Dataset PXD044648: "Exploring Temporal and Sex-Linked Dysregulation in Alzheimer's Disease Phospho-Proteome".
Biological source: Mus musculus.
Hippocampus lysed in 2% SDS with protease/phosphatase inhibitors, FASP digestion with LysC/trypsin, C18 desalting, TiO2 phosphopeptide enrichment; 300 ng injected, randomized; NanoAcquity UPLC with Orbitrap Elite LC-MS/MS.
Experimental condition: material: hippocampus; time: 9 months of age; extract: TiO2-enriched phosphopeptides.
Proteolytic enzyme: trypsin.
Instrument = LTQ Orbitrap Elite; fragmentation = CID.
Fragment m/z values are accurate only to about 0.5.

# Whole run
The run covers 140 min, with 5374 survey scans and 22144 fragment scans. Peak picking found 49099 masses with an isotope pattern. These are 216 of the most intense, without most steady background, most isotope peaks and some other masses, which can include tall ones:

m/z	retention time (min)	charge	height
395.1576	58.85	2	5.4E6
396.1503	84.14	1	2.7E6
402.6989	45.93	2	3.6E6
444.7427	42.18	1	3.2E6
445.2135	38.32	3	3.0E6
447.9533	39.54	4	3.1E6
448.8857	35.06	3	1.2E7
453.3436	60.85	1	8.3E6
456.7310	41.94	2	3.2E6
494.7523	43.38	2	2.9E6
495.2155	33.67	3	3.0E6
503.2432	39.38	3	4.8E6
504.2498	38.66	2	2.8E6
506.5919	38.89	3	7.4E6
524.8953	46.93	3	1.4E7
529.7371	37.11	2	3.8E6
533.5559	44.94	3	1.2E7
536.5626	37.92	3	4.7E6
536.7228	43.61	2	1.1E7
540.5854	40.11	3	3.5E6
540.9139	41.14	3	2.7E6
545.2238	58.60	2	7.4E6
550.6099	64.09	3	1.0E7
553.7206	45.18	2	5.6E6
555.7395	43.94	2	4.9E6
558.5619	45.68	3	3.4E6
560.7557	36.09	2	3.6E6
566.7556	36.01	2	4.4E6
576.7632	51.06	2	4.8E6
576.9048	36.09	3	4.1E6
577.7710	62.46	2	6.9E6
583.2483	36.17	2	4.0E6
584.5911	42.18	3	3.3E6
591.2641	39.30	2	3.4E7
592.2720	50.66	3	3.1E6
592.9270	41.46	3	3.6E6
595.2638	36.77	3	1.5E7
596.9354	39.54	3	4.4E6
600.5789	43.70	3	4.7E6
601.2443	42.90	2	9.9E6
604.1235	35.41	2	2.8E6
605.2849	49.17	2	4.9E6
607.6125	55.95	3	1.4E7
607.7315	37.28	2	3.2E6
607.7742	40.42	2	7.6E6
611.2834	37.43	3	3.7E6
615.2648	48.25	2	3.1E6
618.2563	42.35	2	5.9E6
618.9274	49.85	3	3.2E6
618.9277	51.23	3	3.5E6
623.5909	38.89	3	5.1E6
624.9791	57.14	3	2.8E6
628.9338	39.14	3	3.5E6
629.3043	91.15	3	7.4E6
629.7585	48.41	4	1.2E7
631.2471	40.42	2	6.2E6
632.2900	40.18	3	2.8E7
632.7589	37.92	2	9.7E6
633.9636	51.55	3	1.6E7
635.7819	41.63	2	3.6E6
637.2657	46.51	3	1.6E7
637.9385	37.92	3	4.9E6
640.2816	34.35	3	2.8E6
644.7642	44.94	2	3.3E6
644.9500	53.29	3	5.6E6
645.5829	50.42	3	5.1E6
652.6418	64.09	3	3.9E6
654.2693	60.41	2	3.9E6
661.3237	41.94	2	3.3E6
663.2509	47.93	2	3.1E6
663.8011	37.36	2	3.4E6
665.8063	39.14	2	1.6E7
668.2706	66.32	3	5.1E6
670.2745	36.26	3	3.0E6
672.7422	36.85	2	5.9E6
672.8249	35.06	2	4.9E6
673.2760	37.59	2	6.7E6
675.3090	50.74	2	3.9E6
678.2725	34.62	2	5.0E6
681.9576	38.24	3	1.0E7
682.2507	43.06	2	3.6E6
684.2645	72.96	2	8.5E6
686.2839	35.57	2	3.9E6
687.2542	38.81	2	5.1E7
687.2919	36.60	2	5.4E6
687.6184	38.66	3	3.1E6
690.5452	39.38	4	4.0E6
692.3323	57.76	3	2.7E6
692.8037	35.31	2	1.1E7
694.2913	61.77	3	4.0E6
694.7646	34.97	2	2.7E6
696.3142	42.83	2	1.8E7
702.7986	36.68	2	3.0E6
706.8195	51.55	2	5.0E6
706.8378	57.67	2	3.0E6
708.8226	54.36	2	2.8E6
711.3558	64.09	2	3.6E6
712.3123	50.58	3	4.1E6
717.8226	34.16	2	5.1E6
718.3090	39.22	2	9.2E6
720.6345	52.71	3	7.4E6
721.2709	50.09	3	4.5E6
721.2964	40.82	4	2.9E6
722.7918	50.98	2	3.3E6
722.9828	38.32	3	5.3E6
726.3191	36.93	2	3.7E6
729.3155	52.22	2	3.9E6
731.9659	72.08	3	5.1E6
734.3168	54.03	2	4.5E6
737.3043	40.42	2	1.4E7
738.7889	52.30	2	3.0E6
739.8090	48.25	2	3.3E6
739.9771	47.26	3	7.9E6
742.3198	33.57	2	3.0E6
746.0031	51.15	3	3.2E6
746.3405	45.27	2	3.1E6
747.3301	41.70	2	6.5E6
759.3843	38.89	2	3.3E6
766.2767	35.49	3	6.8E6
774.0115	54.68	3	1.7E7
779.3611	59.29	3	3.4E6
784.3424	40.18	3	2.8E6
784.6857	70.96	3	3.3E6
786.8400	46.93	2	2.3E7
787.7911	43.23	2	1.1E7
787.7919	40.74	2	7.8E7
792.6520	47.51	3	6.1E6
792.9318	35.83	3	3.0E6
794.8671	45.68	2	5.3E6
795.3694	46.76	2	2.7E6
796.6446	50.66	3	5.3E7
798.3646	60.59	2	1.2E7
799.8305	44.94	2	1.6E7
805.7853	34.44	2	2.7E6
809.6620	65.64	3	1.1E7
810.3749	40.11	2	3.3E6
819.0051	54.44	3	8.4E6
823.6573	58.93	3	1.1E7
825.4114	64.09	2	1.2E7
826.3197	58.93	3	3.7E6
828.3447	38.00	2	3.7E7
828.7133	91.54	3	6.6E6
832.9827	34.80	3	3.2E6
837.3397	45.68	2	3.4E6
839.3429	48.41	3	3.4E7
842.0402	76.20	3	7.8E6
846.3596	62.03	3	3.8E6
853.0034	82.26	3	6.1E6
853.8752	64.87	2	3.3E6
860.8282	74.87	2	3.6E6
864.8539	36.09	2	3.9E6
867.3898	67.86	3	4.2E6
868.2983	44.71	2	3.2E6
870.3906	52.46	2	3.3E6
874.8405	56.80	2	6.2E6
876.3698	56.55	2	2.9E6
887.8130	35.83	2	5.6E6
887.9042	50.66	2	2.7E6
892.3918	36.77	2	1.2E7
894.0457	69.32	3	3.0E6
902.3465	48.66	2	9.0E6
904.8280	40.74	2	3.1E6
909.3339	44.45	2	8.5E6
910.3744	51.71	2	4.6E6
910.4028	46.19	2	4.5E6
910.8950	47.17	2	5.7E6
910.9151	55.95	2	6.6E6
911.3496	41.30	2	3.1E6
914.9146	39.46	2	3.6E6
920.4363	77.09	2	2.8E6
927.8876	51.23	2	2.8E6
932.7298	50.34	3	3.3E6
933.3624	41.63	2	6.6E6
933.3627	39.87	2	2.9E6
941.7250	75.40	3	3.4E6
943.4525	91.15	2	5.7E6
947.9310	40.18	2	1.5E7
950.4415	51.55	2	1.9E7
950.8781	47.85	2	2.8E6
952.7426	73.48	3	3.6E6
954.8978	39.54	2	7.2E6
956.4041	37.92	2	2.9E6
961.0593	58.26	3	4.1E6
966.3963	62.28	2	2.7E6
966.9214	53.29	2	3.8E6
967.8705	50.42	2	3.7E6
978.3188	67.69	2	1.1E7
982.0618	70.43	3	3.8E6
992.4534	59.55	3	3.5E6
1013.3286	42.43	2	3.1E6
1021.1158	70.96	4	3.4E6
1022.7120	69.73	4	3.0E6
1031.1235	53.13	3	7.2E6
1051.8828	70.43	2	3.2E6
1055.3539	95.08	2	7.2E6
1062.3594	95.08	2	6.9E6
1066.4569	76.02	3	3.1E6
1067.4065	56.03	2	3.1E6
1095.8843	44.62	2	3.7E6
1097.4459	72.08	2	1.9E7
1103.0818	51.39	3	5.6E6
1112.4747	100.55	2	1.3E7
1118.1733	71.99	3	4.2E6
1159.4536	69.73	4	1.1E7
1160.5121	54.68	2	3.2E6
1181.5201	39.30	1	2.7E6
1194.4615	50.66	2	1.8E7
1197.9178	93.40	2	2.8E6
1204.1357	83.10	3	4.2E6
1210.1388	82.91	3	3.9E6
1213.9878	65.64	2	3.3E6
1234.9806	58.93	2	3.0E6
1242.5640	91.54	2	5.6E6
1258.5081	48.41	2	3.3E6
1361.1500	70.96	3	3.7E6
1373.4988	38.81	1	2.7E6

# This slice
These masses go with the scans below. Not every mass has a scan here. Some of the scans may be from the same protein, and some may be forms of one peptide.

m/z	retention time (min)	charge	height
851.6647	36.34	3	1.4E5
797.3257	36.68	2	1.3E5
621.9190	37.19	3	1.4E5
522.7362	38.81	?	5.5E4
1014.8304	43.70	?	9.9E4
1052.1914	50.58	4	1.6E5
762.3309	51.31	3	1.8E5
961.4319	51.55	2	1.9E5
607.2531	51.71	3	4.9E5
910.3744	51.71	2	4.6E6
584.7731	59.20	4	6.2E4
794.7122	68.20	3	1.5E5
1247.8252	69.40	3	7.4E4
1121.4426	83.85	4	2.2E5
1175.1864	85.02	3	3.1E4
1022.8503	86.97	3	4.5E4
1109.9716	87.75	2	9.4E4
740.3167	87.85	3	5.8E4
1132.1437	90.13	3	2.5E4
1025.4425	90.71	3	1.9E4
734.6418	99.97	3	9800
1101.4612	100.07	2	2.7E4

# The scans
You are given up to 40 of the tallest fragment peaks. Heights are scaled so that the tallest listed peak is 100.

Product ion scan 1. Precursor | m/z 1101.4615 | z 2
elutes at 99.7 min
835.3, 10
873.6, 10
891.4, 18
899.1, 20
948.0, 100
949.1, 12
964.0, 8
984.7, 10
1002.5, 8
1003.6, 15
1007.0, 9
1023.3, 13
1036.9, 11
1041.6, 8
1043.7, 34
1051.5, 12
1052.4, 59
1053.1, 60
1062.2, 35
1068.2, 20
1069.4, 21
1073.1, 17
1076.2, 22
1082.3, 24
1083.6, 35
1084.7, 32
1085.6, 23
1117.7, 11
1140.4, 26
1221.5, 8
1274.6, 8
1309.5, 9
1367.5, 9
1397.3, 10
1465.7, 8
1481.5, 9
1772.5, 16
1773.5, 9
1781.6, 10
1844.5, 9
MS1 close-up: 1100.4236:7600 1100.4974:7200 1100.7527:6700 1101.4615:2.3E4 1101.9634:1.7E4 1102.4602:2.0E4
Marked peaks:
ion	m/z
y11	1367.5
y12	1481.5
y15	1781.6
y15++	891.4
y16++	948.0
b8	835.3
b9	1002.5
b10	1117.7
b15	1772.5
y16-H3PO4++	899.1
prec-H3PO4++	1052.4
b15 13C	1773.5
Assignment: (-17.03)-QPVIGDQNS(+79.97)DS(+79.97)DEMLAVLK - highly likely
Protein: Transcriptional regulator ATRX (Atrx, Q61687)

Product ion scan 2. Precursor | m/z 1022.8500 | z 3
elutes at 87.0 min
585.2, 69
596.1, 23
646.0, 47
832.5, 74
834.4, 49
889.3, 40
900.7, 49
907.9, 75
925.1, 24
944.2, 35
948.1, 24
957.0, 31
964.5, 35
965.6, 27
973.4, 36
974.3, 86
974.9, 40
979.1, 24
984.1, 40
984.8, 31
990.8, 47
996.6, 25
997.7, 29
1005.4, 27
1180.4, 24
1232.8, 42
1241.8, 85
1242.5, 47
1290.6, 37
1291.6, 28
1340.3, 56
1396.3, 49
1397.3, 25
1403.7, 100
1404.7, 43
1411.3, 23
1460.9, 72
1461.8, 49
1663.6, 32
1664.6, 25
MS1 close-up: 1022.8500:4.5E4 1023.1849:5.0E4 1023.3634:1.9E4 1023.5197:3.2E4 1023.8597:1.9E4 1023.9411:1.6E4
Marked peaks:
ion	m/z
y5	585.2
y10	1180.4
y15	1663.6
y15++	832.5
b12++	596.1
b13++	646.0
b14	1403.7
b18++	900.7
b19++	944.2
b24++	1241.8
b27++	1396.3
b28++	1460.9
y9-NH3	996.6
y16++ or y17-H3PO4++	889.3
b13 or b26-H3PO4++	1290.6
b14 13C	1404.7
y15 13C	1664.6
Assignment: ASALSEHISPVVVIPAEVSS(+79.97)PDSEPVLEK - more likely than not; else ASALSEHISPVVVIPAEVS(+79.97)SPDSEPVLEK - less likely; else ASALSEHISPVVVIPAEVSSPDS(+79.97)EPVLEK - less likely
Same sequence; the site is what is uncertain.
Protein: Huntingtin-interacting protein 1 (Hip1, Q8VD75)

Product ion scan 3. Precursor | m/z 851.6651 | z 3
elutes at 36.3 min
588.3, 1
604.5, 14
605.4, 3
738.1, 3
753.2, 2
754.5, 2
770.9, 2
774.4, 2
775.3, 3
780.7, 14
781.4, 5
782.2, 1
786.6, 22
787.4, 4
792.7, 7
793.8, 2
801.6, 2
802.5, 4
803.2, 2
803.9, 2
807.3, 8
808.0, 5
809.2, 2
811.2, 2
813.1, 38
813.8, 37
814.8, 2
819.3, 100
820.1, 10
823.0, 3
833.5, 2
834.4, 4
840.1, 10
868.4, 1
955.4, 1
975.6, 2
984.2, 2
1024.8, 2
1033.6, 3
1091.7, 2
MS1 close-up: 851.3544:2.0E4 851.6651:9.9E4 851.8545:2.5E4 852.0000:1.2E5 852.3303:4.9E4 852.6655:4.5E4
Marked peaks:
ion	m/z
y11++	604.5
y18++	1033.6
y21+++	813.8
y15-H3PO4++	823.0
prec-H3PO4+++	819.3
Assignment: NEEDEGHS(+79.97)NSS(+79.97)PRHTEAAAAQR - less likely; else NEEDEGHSNS(+79.97)S(+79.97)PRHTEAAAAQR - less likely; else NEEDEGHS(+79.97)NS(+79.97)SPRHTEAAAAQR - less likely
Same sequence; the site is what is uncertain.
Protein: Heterogeneous nuclear ribonucleoprotein D0 (Hnrnpd, Q60668), if the peptide is right

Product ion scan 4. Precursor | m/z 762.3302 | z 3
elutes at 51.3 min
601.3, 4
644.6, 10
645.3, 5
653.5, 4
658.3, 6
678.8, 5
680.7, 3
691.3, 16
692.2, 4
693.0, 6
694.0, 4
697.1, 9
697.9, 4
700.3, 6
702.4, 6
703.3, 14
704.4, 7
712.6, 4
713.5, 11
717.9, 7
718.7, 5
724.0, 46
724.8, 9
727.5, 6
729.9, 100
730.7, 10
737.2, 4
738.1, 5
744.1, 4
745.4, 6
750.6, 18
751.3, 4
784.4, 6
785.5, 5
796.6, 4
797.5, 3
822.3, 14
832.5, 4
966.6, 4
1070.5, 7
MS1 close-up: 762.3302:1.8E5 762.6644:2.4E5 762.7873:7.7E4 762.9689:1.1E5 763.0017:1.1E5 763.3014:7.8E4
Marked peaks: -
Assignment: unknown

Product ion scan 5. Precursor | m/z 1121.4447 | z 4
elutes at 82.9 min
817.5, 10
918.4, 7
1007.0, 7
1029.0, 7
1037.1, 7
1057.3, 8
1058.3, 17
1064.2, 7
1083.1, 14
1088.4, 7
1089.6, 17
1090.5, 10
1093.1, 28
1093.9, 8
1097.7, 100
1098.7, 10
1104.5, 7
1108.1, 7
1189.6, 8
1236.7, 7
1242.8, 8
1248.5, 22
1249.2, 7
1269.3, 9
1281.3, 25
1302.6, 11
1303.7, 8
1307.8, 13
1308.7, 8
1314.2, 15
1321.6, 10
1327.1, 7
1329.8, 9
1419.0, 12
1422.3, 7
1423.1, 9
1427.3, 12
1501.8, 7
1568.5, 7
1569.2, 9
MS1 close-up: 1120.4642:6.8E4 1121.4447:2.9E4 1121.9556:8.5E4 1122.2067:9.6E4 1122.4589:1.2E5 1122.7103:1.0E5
Marked peaks: -
Assignment: no confident match

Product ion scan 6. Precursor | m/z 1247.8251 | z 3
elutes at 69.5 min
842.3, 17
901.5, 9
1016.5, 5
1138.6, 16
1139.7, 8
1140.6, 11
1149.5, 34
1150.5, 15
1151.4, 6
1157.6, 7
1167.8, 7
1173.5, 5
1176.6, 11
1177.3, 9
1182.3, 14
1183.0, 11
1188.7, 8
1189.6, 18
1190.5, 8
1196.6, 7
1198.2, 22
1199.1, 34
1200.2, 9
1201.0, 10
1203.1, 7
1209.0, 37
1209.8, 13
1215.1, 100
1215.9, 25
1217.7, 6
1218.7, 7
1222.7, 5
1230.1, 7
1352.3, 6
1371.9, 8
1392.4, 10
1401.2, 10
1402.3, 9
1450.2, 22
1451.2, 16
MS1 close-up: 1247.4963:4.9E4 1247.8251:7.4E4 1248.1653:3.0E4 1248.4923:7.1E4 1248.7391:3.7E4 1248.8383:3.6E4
Marked peaks:
ion	m/z
y8	901.5
y25++	1450.2
y32+++	1218.7
b8	842.3
b21++	1138.6
b25-H3PO4++	1371.9
b32+++ or y31+++	1189.6
prec-H3PO4+++	1215.1
Assignment: SSHQDATDPEALWGVHQTEADS(+79.97)TS(+79.97)EGPEDEAQR via the M+1 peak - less likely; else SSHQDATDPEALWGVHQTEADST(+79.97)S(+79.97)EGPEDEAQR via the M+1 peak - less likely; else SSHQDATDPEALWGVHQT(+79.97)EADS(+79.97)TSEGPEDEAQR via the M+1 peak - less likely; else SSHQDATDPEALWGVHQTEADS(+79.97)T(+79.97)SEGPEDEAQR via the M+1 peak - less likely
Same sequence; the site is what is uncertain.
Protein: Inverted formin-2 (Inf2, Q0GNC1), if the peptide is right

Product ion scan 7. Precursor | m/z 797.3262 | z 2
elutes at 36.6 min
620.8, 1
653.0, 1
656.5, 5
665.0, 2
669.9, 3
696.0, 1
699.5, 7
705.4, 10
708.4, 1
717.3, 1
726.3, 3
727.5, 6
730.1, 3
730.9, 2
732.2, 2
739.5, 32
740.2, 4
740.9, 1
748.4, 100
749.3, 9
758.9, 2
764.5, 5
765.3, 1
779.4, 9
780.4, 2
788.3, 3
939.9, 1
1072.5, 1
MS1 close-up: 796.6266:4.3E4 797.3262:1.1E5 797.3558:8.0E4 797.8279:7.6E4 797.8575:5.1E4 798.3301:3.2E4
Marked peaks:
ion	m/z
y11++	669.9
y12++	705.4
y12-H3PO4++	656.5
prec-H3PO4++	748.4
prec-H2O++	788.3
Assignment: SPAVS(+79.97)PSKTS(+79.97)EDTK - less likely; else SPAVS(+79.97)PS(+79.97)KTSEDTK - less likely; else SPAVS(+79.97)PSKTSEDT(+79.97)K - less likely; else SPAVS(+79.97)PSKT(+79.97)SEDTK - less likely
Same sequence; the site is what is uncertain.
Protein: Beta-adducin (Add2, Q9QYB8), if the peptide is right

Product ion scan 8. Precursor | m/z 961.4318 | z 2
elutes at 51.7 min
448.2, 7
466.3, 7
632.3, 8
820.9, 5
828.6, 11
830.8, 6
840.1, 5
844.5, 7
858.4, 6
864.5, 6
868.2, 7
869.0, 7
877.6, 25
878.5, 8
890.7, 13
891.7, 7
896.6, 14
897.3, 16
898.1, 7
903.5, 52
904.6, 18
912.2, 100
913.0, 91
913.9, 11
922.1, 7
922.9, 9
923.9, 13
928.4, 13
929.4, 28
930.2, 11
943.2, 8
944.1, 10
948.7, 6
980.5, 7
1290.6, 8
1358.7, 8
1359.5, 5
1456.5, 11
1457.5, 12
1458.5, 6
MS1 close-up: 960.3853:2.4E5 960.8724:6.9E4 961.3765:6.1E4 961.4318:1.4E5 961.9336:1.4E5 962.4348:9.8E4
Marked peaks: -
Assignment: no peptide assigned

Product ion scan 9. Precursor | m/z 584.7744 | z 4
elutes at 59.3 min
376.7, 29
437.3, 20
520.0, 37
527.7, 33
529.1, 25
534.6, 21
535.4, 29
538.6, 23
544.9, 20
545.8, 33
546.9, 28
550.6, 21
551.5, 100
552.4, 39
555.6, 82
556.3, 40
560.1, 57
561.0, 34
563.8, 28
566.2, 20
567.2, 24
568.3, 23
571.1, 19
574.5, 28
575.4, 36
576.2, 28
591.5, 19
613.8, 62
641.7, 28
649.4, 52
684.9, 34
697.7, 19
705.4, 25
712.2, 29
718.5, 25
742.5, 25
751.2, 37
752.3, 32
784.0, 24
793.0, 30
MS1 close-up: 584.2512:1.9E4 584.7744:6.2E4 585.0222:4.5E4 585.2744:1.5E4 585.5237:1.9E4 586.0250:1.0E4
Marked peaks:
ion	m/z
y7	705.4
y9++	437.3
y12++	613.8
y13++	649.4
y14++	684.9
y15++	742.5
y16++	793.0
b12++	555.6
b13++	591.5
prec-H3PO4++++	560.1
Assignment: QADVPAAVTDAAATT(+79.97)PAAEDAATK - more likely than not
Protein: Neuromodulin (Gap43, P06837), if the peptide is right

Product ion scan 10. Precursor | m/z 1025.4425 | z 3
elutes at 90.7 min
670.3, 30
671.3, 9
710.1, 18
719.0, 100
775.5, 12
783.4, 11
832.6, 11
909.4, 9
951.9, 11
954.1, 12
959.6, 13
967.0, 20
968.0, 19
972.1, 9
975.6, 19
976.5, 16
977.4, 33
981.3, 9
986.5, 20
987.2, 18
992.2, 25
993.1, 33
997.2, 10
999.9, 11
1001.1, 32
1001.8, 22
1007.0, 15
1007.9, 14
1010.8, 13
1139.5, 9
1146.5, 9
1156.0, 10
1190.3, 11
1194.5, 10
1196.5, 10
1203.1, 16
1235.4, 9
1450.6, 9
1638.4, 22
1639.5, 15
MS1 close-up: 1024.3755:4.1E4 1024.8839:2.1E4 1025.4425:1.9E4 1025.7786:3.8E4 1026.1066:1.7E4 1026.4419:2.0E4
Marked peaks:
ion	m/z
y6	670.3
y7	783.4
y10	1139.5
y13++	719.0
y14++	775.5
y15++	832.6
y18++	1010.8
y22++	1235.4
b13	1638.4
b19++	1146.5
b20++	1203.1
b25++	1450.6
prec-H3PO4+++	993.1
y6 13C	671.3
b13 13C	1639.5
Assignment: C(+57.02)YDS(+79.97)PPSS(+79.97)PEMNIPSLNNQLPVDAIR - about even; else C(+57.02)YDS(+79.97)PPS(+79.97)SPEMNIPSLNNQLPVDAIR - less likely; else C(+57.02)YDSPPS(+79.97)S(+79.97)PEMNIPSLNNQLPVDAIR - less likely
Same sequence; the site is what is uncertain.
Protein: Protein PALS2 (Pals2, Q9JLB0)

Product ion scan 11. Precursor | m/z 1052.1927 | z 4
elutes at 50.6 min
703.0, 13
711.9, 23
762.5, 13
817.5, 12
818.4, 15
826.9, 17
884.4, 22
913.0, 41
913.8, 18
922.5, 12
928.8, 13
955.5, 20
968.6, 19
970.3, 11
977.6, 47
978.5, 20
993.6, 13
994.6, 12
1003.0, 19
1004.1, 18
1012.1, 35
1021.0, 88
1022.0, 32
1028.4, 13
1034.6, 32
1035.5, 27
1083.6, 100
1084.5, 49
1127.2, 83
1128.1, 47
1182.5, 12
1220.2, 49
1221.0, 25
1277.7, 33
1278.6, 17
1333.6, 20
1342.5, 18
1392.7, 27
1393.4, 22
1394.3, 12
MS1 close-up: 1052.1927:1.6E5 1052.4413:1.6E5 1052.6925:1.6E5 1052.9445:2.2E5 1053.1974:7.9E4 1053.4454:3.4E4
Marked peaks:
ion	m/z
y19++	1083.6
y20++	1127.2
y22++	1220.2
y23++	1277.7
y24++	1342.5
y25++	1392.7
y25+++	928.8
b9	993.6
b13++	711.9
b14++	762.5
b15++	826.9
b16++	884.4
b18++	977.6
b19++	1021.0
y19-H3PO4++	1034.6
b19-H2O++	1012.1
b17++ or y16++	913.0
b22-H2O++ or y21-H2O++	1182.5
Assignment: HQPGQESTQQSDVTEDGESPEDPSGTEGQLS(+79.97)EEEKPEK - about even; else HQPGQESTQQSDVTEDGESPEDPS(+79.97)GTEGQLSEEEKPEK - less likely; else HQPGQESTQQSDVTEDGESPEDPSGT(+79.97)EGQLSEEEKPEK - less likely
Same sequence; the site is what is uncertain.
Protein: Seipin (Bscl2, Q9Z2E9)

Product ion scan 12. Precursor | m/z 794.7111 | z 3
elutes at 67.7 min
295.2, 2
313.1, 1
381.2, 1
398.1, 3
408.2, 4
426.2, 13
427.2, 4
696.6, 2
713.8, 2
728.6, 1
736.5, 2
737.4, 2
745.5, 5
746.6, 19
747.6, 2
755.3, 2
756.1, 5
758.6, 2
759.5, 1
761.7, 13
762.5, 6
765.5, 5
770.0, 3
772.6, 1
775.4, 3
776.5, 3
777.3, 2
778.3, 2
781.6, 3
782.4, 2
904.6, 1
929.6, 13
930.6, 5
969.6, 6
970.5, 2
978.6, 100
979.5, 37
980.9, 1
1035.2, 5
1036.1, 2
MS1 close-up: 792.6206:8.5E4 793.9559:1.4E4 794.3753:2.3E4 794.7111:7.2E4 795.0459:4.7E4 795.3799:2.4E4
Marked peaks:
ion	m/z
y17++	978.6
y18++	1035.2
y20+++	746.6
y21+++	765.5
b5	426.2
y17-H3PO4++	929.6
y17-H2O++	969.6
b5-H2O	408.2
prec-H3PO4+++	761.7
b5 13C	427.2
Assignment: SGPALPPEGTLARS(+79.97)PS(+79.97)IDSIQK via the M+1 peak - about even; else SGPALPPEGTLARS(+79.97)PSIDS(+79.97)IQK via the M+1 peak - less likely; else SGPALPPEGT(+79.97)LARS(+79.97)PSIDSIQK via the M+1 peak - less likely
Same sequence; the site is what is uncertain.
Protein: Catenin delta-2 (Ctnnd2, O35927), if the peptide is right

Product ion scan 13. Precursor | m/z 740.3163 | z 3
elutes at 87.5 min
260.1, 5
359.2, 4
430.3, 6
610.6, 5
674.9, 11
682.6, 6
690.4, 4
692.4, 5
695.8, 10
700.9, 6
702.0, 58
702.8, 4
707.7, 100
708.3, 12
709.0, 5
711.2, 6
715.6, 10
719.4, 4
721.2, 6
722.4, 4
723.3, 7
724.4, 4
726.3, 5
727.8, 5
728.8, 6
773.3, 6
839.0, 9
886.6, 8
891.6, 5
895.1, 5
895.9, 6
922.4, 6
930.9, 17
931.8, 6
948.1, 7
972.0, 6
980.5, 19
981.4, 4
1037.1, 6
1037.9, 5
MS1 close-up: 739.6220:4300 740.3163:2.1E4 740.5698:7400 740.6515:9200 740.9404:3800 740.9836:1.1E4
Marked peaks:
ion	m/z
y6	674.9
y15++	891.6
y16++	948.1
b6	610.6
b12++	709.0
b14++	839.0
b16++	930.9
b17++	980.5
y12-H3PO4++	692.4
prec-H3PO4+++	707.7
Assignment: QPVIGDQNS(+79.97)DS(+79.97)DEMLAVLK - highly likely
Protein: Transcriptional regulator ATRX (Atrx, Q61687)

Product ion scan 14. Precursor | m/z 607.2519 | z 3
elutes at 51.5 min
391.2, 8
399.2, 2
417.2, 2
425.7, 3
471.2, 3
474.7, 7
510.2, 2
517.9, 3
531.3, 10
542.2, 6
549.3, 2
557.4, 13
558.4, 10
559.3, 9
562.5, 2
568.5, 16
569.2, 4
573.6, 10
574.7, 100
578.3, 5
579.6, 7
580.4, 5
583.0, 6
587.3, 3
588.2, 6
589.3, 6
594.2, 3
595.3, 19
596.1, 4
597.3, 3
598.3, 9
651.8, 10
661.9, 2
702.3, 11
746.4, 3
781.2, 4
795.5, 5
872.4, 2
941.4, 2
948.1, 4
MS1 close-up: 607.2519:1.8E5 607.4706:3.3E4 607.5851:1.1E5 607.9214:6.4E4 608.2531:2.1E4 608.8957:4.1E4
Marked peaks:
ion	m/z
y7	781.2
y7++	391.2
y8++	474.7
y9++	531.3
y12++	651.8
y13++	702.3
y15++	795.5
b4	417.2
b9	872.4
b11++	568.5
b13++	661.9
y8-H3PO4++	425.7
y15-H3PO4++	746.4
b4-H2O	399.2
b6-H2O	587.3
b10-H3PO4	941.4
prec-H3PO4+++	574.7
Assignment: TESVTSGPLS(+79.97)PEGS(+79.97)PSK - more likely than not; else TESVTSGPLS(+79.97)PEGSPS(+79.97)K - less likely
Same sequence; the site is what is uncertain.
Protein: Beta-adducin (Add2, Q9QYB8)

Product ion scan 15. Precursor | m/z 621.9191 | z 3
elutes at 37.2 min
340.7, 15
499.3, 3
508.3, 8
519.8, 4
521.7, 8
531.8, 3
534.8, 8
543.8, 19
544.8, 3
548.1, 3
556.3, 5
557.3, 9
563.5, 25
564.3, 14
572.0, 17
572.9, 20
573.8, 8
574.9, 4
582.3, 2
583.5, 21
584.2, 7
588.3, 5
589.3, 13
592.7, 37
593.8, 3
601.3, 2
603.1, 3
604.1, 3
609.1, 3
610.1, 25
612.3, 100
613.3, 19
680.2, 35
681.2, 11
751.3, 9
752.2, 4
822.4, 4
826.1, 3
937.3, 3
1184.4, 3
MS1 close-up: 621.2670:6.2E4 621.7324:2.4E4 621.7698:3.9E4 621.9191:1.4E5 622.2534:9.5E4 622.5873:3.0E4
Marked peaks:
ion	m/z
y6	680.2
y6++	340.7
y7	751.3
y8	822.4
y9	937.3
y10++	519.8
b8	826.1
b10++	521.7
b11++	557.3
b12	1184.4
b12++	592.7
y6-H3PO4	582.3
b6-H3PO4	556.3
b11-H3PO4++	508.3
b12-H3PO4++	543.8
b12-H2O++ or y5	583.5
prec-H3PO4+++	589.3
y6 13C	681.2
y7 13C	752.2
Assignment: KEGDGS(+79.97)ATTDAAPATS(+79.97)PK - about even; else KEGDGSAT(+79.97)TDAAPATS(+79.97)PK - less likely; else KEGDGS(+79.97)ATTDAAPAT(+79.97)SPK - less likely
Same sequence; the site is what is uncertain.
Protein: Neuromodulin (Gap43, P06837)

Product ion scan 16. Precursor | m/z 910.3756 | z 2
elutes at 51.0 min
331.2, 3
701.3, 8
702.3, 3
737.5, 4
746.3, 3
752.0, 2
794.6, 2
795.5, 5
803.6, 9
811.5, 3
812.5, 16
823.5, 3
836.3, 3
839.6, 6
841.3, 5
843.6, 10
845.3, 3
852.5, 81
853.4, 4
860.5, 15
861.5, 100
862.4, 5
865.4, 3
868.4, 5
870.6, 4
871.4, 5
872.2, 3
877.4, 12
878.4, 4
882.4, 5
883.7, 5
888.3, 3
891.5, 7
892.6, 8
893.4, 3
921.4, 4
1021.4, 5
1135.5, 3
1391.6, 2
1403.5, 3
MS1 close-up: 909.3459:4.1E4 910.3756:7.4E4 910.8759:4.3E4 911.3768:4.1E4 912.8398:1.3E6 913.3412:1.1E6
Marked peaks:
ion	m/z
y3	331.2
y7	701.3
y8	868.4
y11	1135.5
y13	1403.5
y14++	752.0
y15++	795.5
y9-H3PO4	883.7
y15-H3PO4++	746.3
b10-H3PO4	1021.4
b14-H3PO4	1391.6
prec-H3PO4++	861.5
Assignment: TESVTS(+79.97)GPLS(+79.97)PEGSPSK - about even; else TESVT(+79.97)SGPLS(+79.97)PEGSPSK - about even
Same sequence; the site is what is uncertain.
Protein: Beta-adducin (Add2, Q9QYB8)

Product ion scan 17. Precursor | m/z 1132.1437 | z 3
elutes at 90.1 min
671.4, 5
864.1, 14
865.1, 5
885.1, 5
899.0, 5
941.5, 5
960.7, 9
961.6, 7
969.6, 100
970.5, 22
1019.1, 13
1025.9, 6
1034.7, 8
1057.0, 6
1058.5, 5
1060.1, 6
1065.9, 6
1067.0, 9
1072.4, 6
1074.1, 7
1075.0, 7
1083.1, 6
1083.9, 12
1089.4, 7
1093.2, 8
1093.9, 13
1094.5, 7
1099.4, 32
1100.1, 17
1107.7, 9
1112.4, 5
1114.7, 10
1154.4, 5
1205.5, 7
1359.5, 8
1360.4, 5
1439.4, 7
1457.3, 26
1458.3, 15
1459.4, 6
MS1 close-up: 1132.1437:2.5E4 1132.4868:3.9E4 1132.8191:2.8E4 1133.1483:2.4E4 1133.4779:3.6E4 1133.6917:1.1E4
Marked peaks:
ion	m/z
y9	1154.4
y14++	864.1
y16++	969.6
y17++	1019.1
b13	1457.3
y16-H2O++	960.7
b13-H3PO4	1359.5
b20-H3PO4++	1072.4
prec-H3PO4+++	1099.4
b13-H3PO4 13C	1360.4
b13 13C	1458.3
Assignment: GDADTKDES(+79.97)EETVPNPFSQLTDQELEEYK - less likely; else GDADT(+79.97)KDESEETVPNPFSQLTDQELEEYK - less likely
Same sequence; the site is what is uncertain.
Protein: Beta-adducin (Add2, Q9QYB8), if the peptide is right

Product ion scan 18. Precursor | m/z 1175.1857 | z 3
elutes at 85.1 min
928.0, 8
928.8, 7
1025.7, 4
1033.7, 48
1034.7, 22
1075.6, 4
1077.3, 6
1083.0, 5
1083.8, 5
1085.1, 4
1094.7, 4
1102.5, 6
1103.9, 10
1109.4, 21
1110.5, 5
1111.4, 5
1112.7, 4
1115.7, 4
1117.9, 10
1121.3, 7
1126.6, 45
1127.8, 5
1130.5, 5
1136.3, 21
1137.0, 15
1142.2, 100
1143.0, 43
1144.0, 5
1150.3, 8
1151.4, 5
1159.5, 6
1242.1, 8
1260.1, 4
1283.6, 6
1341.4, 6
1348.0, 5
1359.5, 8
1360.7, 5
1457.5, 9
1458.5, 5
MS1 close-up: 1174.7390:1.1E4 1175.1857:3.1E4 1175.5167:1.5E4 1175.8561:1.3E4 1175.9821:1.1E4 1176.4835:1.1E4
Marked peaks:
ion	m/z
y15++	928.0
y17++	1033.7
y28+++	1117.9
b13	1457.5
b29+++	1126.6
b11-H3PO4	1159.5
b12-NH3	1341.4
b13-H3PO4	1359.5
prec-H3PO4+++	1142.2
b13-H3PO4 13C	1360.7
b13 13C	1458.5
Assignment: GDADTKDES(+79.97)EETVPNPFSQLTDQELEEYKK via the M+1 peak - less likely; else GDADT(+79.97)KDESEETVPNPFSQLTDQELEEYKK via the M+1 peak - less likely; else GDADTKDESEET(+79.97)VPNPFSQLTDQELEEYKK via the M+1 peak - less likely
Same sequence; the site is what is uncertain.
Protein: Beta-adducin (Add2, Q9QYB8), if the peptide is right

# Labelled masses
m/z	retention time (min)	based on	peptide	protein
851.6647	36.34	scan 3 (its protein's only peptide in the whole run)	NEEDEGHS(+79.97)NSS(+79.97)PRHTEAAAAQR (only a guess)	Hnrnpd, if the peptide is right (rests on one peptide)
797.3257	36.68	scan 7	SPAVS(+79.97)PSKTS(+79.97)EDTK (only a guess)	Add2, if the peptide is right
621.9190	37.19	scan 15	KEGDGS(+79.97)ATTDAAPATS(+79.97)PK (site uncertain)	Gap43
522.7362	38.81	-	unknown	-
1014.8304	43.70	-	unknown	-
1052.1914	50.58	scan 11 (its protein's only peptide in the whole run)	HQPGQESTQQSDVTEDGESPEDPSGTEGQLS(+79.97)EEEKPEK (site uncertain)	Bscl2 (rests on one peptide)
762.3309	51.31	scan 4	unknown	-
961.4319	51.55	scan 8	unknown	-
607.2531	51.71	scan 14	TESVTSGPLS(+79.97)PEGS(+79.97)PSK (site uncertain)	Add2
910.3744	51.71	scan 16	TESVTS(+79.97)GPLS(+79.97)PEGSPSK (site uncertain)	Add2
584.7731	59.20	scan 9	QADVPAAVTDAAATT(+79.97)PAAEDAATK (uncertain)	Gap43, if the peptide is right
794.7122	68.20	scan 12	SGPALPPEGTLARS(+79.97)PS(+79.97)IDSIQK via the M+1 peak (only a guess)	Ctnnd2, if the peptide is right
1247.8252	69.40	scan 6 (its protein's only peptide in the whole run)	SSHQDATDPEALWGVHQTEADS(+79.97)TS(+79.97)EGPEDEAQR via the M+1 peak (only a guess)	Inf2, if the peptide is right (rests on one peptide)
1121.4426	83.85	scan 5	unknown	-
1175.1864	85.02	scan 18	GDADTKDES(+79.97)EETVPNPFSQLTDQELEEYKK via the M+1 peak (only a guess)	Add2, if the peptide is right
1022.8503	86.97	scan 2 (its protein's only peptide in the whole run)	ASALSEHISPVVVIPAEVSS(+79.97)PDSEPVLEK (site uncertain)	Hip1 (rests on one peptide)
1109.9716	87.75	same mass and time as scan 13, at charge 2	QPVIGDQNS(+79.97)DS(+79.97)DEMLAVLK	Atrx
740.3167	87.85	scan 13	QPVIGDQNS(+79.97)DS(+79.97)DEMLAVLK	Atrx
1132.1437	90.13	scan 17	GDADTKDES(+79.97)EETVPNPFSQLTDQELEEYK (only a guess)	Add2, if the peptide is right
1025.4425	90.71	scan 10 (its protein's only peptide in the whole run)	C(+57.02)YDS(+79.97)PPSS(+79.97)PEMNIPSLNNQLPVDAIR (site uncertain)	Pals2 (rests on one peptide)
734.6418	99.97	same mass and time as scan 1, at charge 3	(-17.03)-QPVIGDQNS(+79.97)DS(+79.97)DEMLAVLK	Atrx
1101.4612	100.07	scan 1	(-17.03)-QPVIGDQNS(+79.97)DS(+79.97)DEMLAVLK	Atrx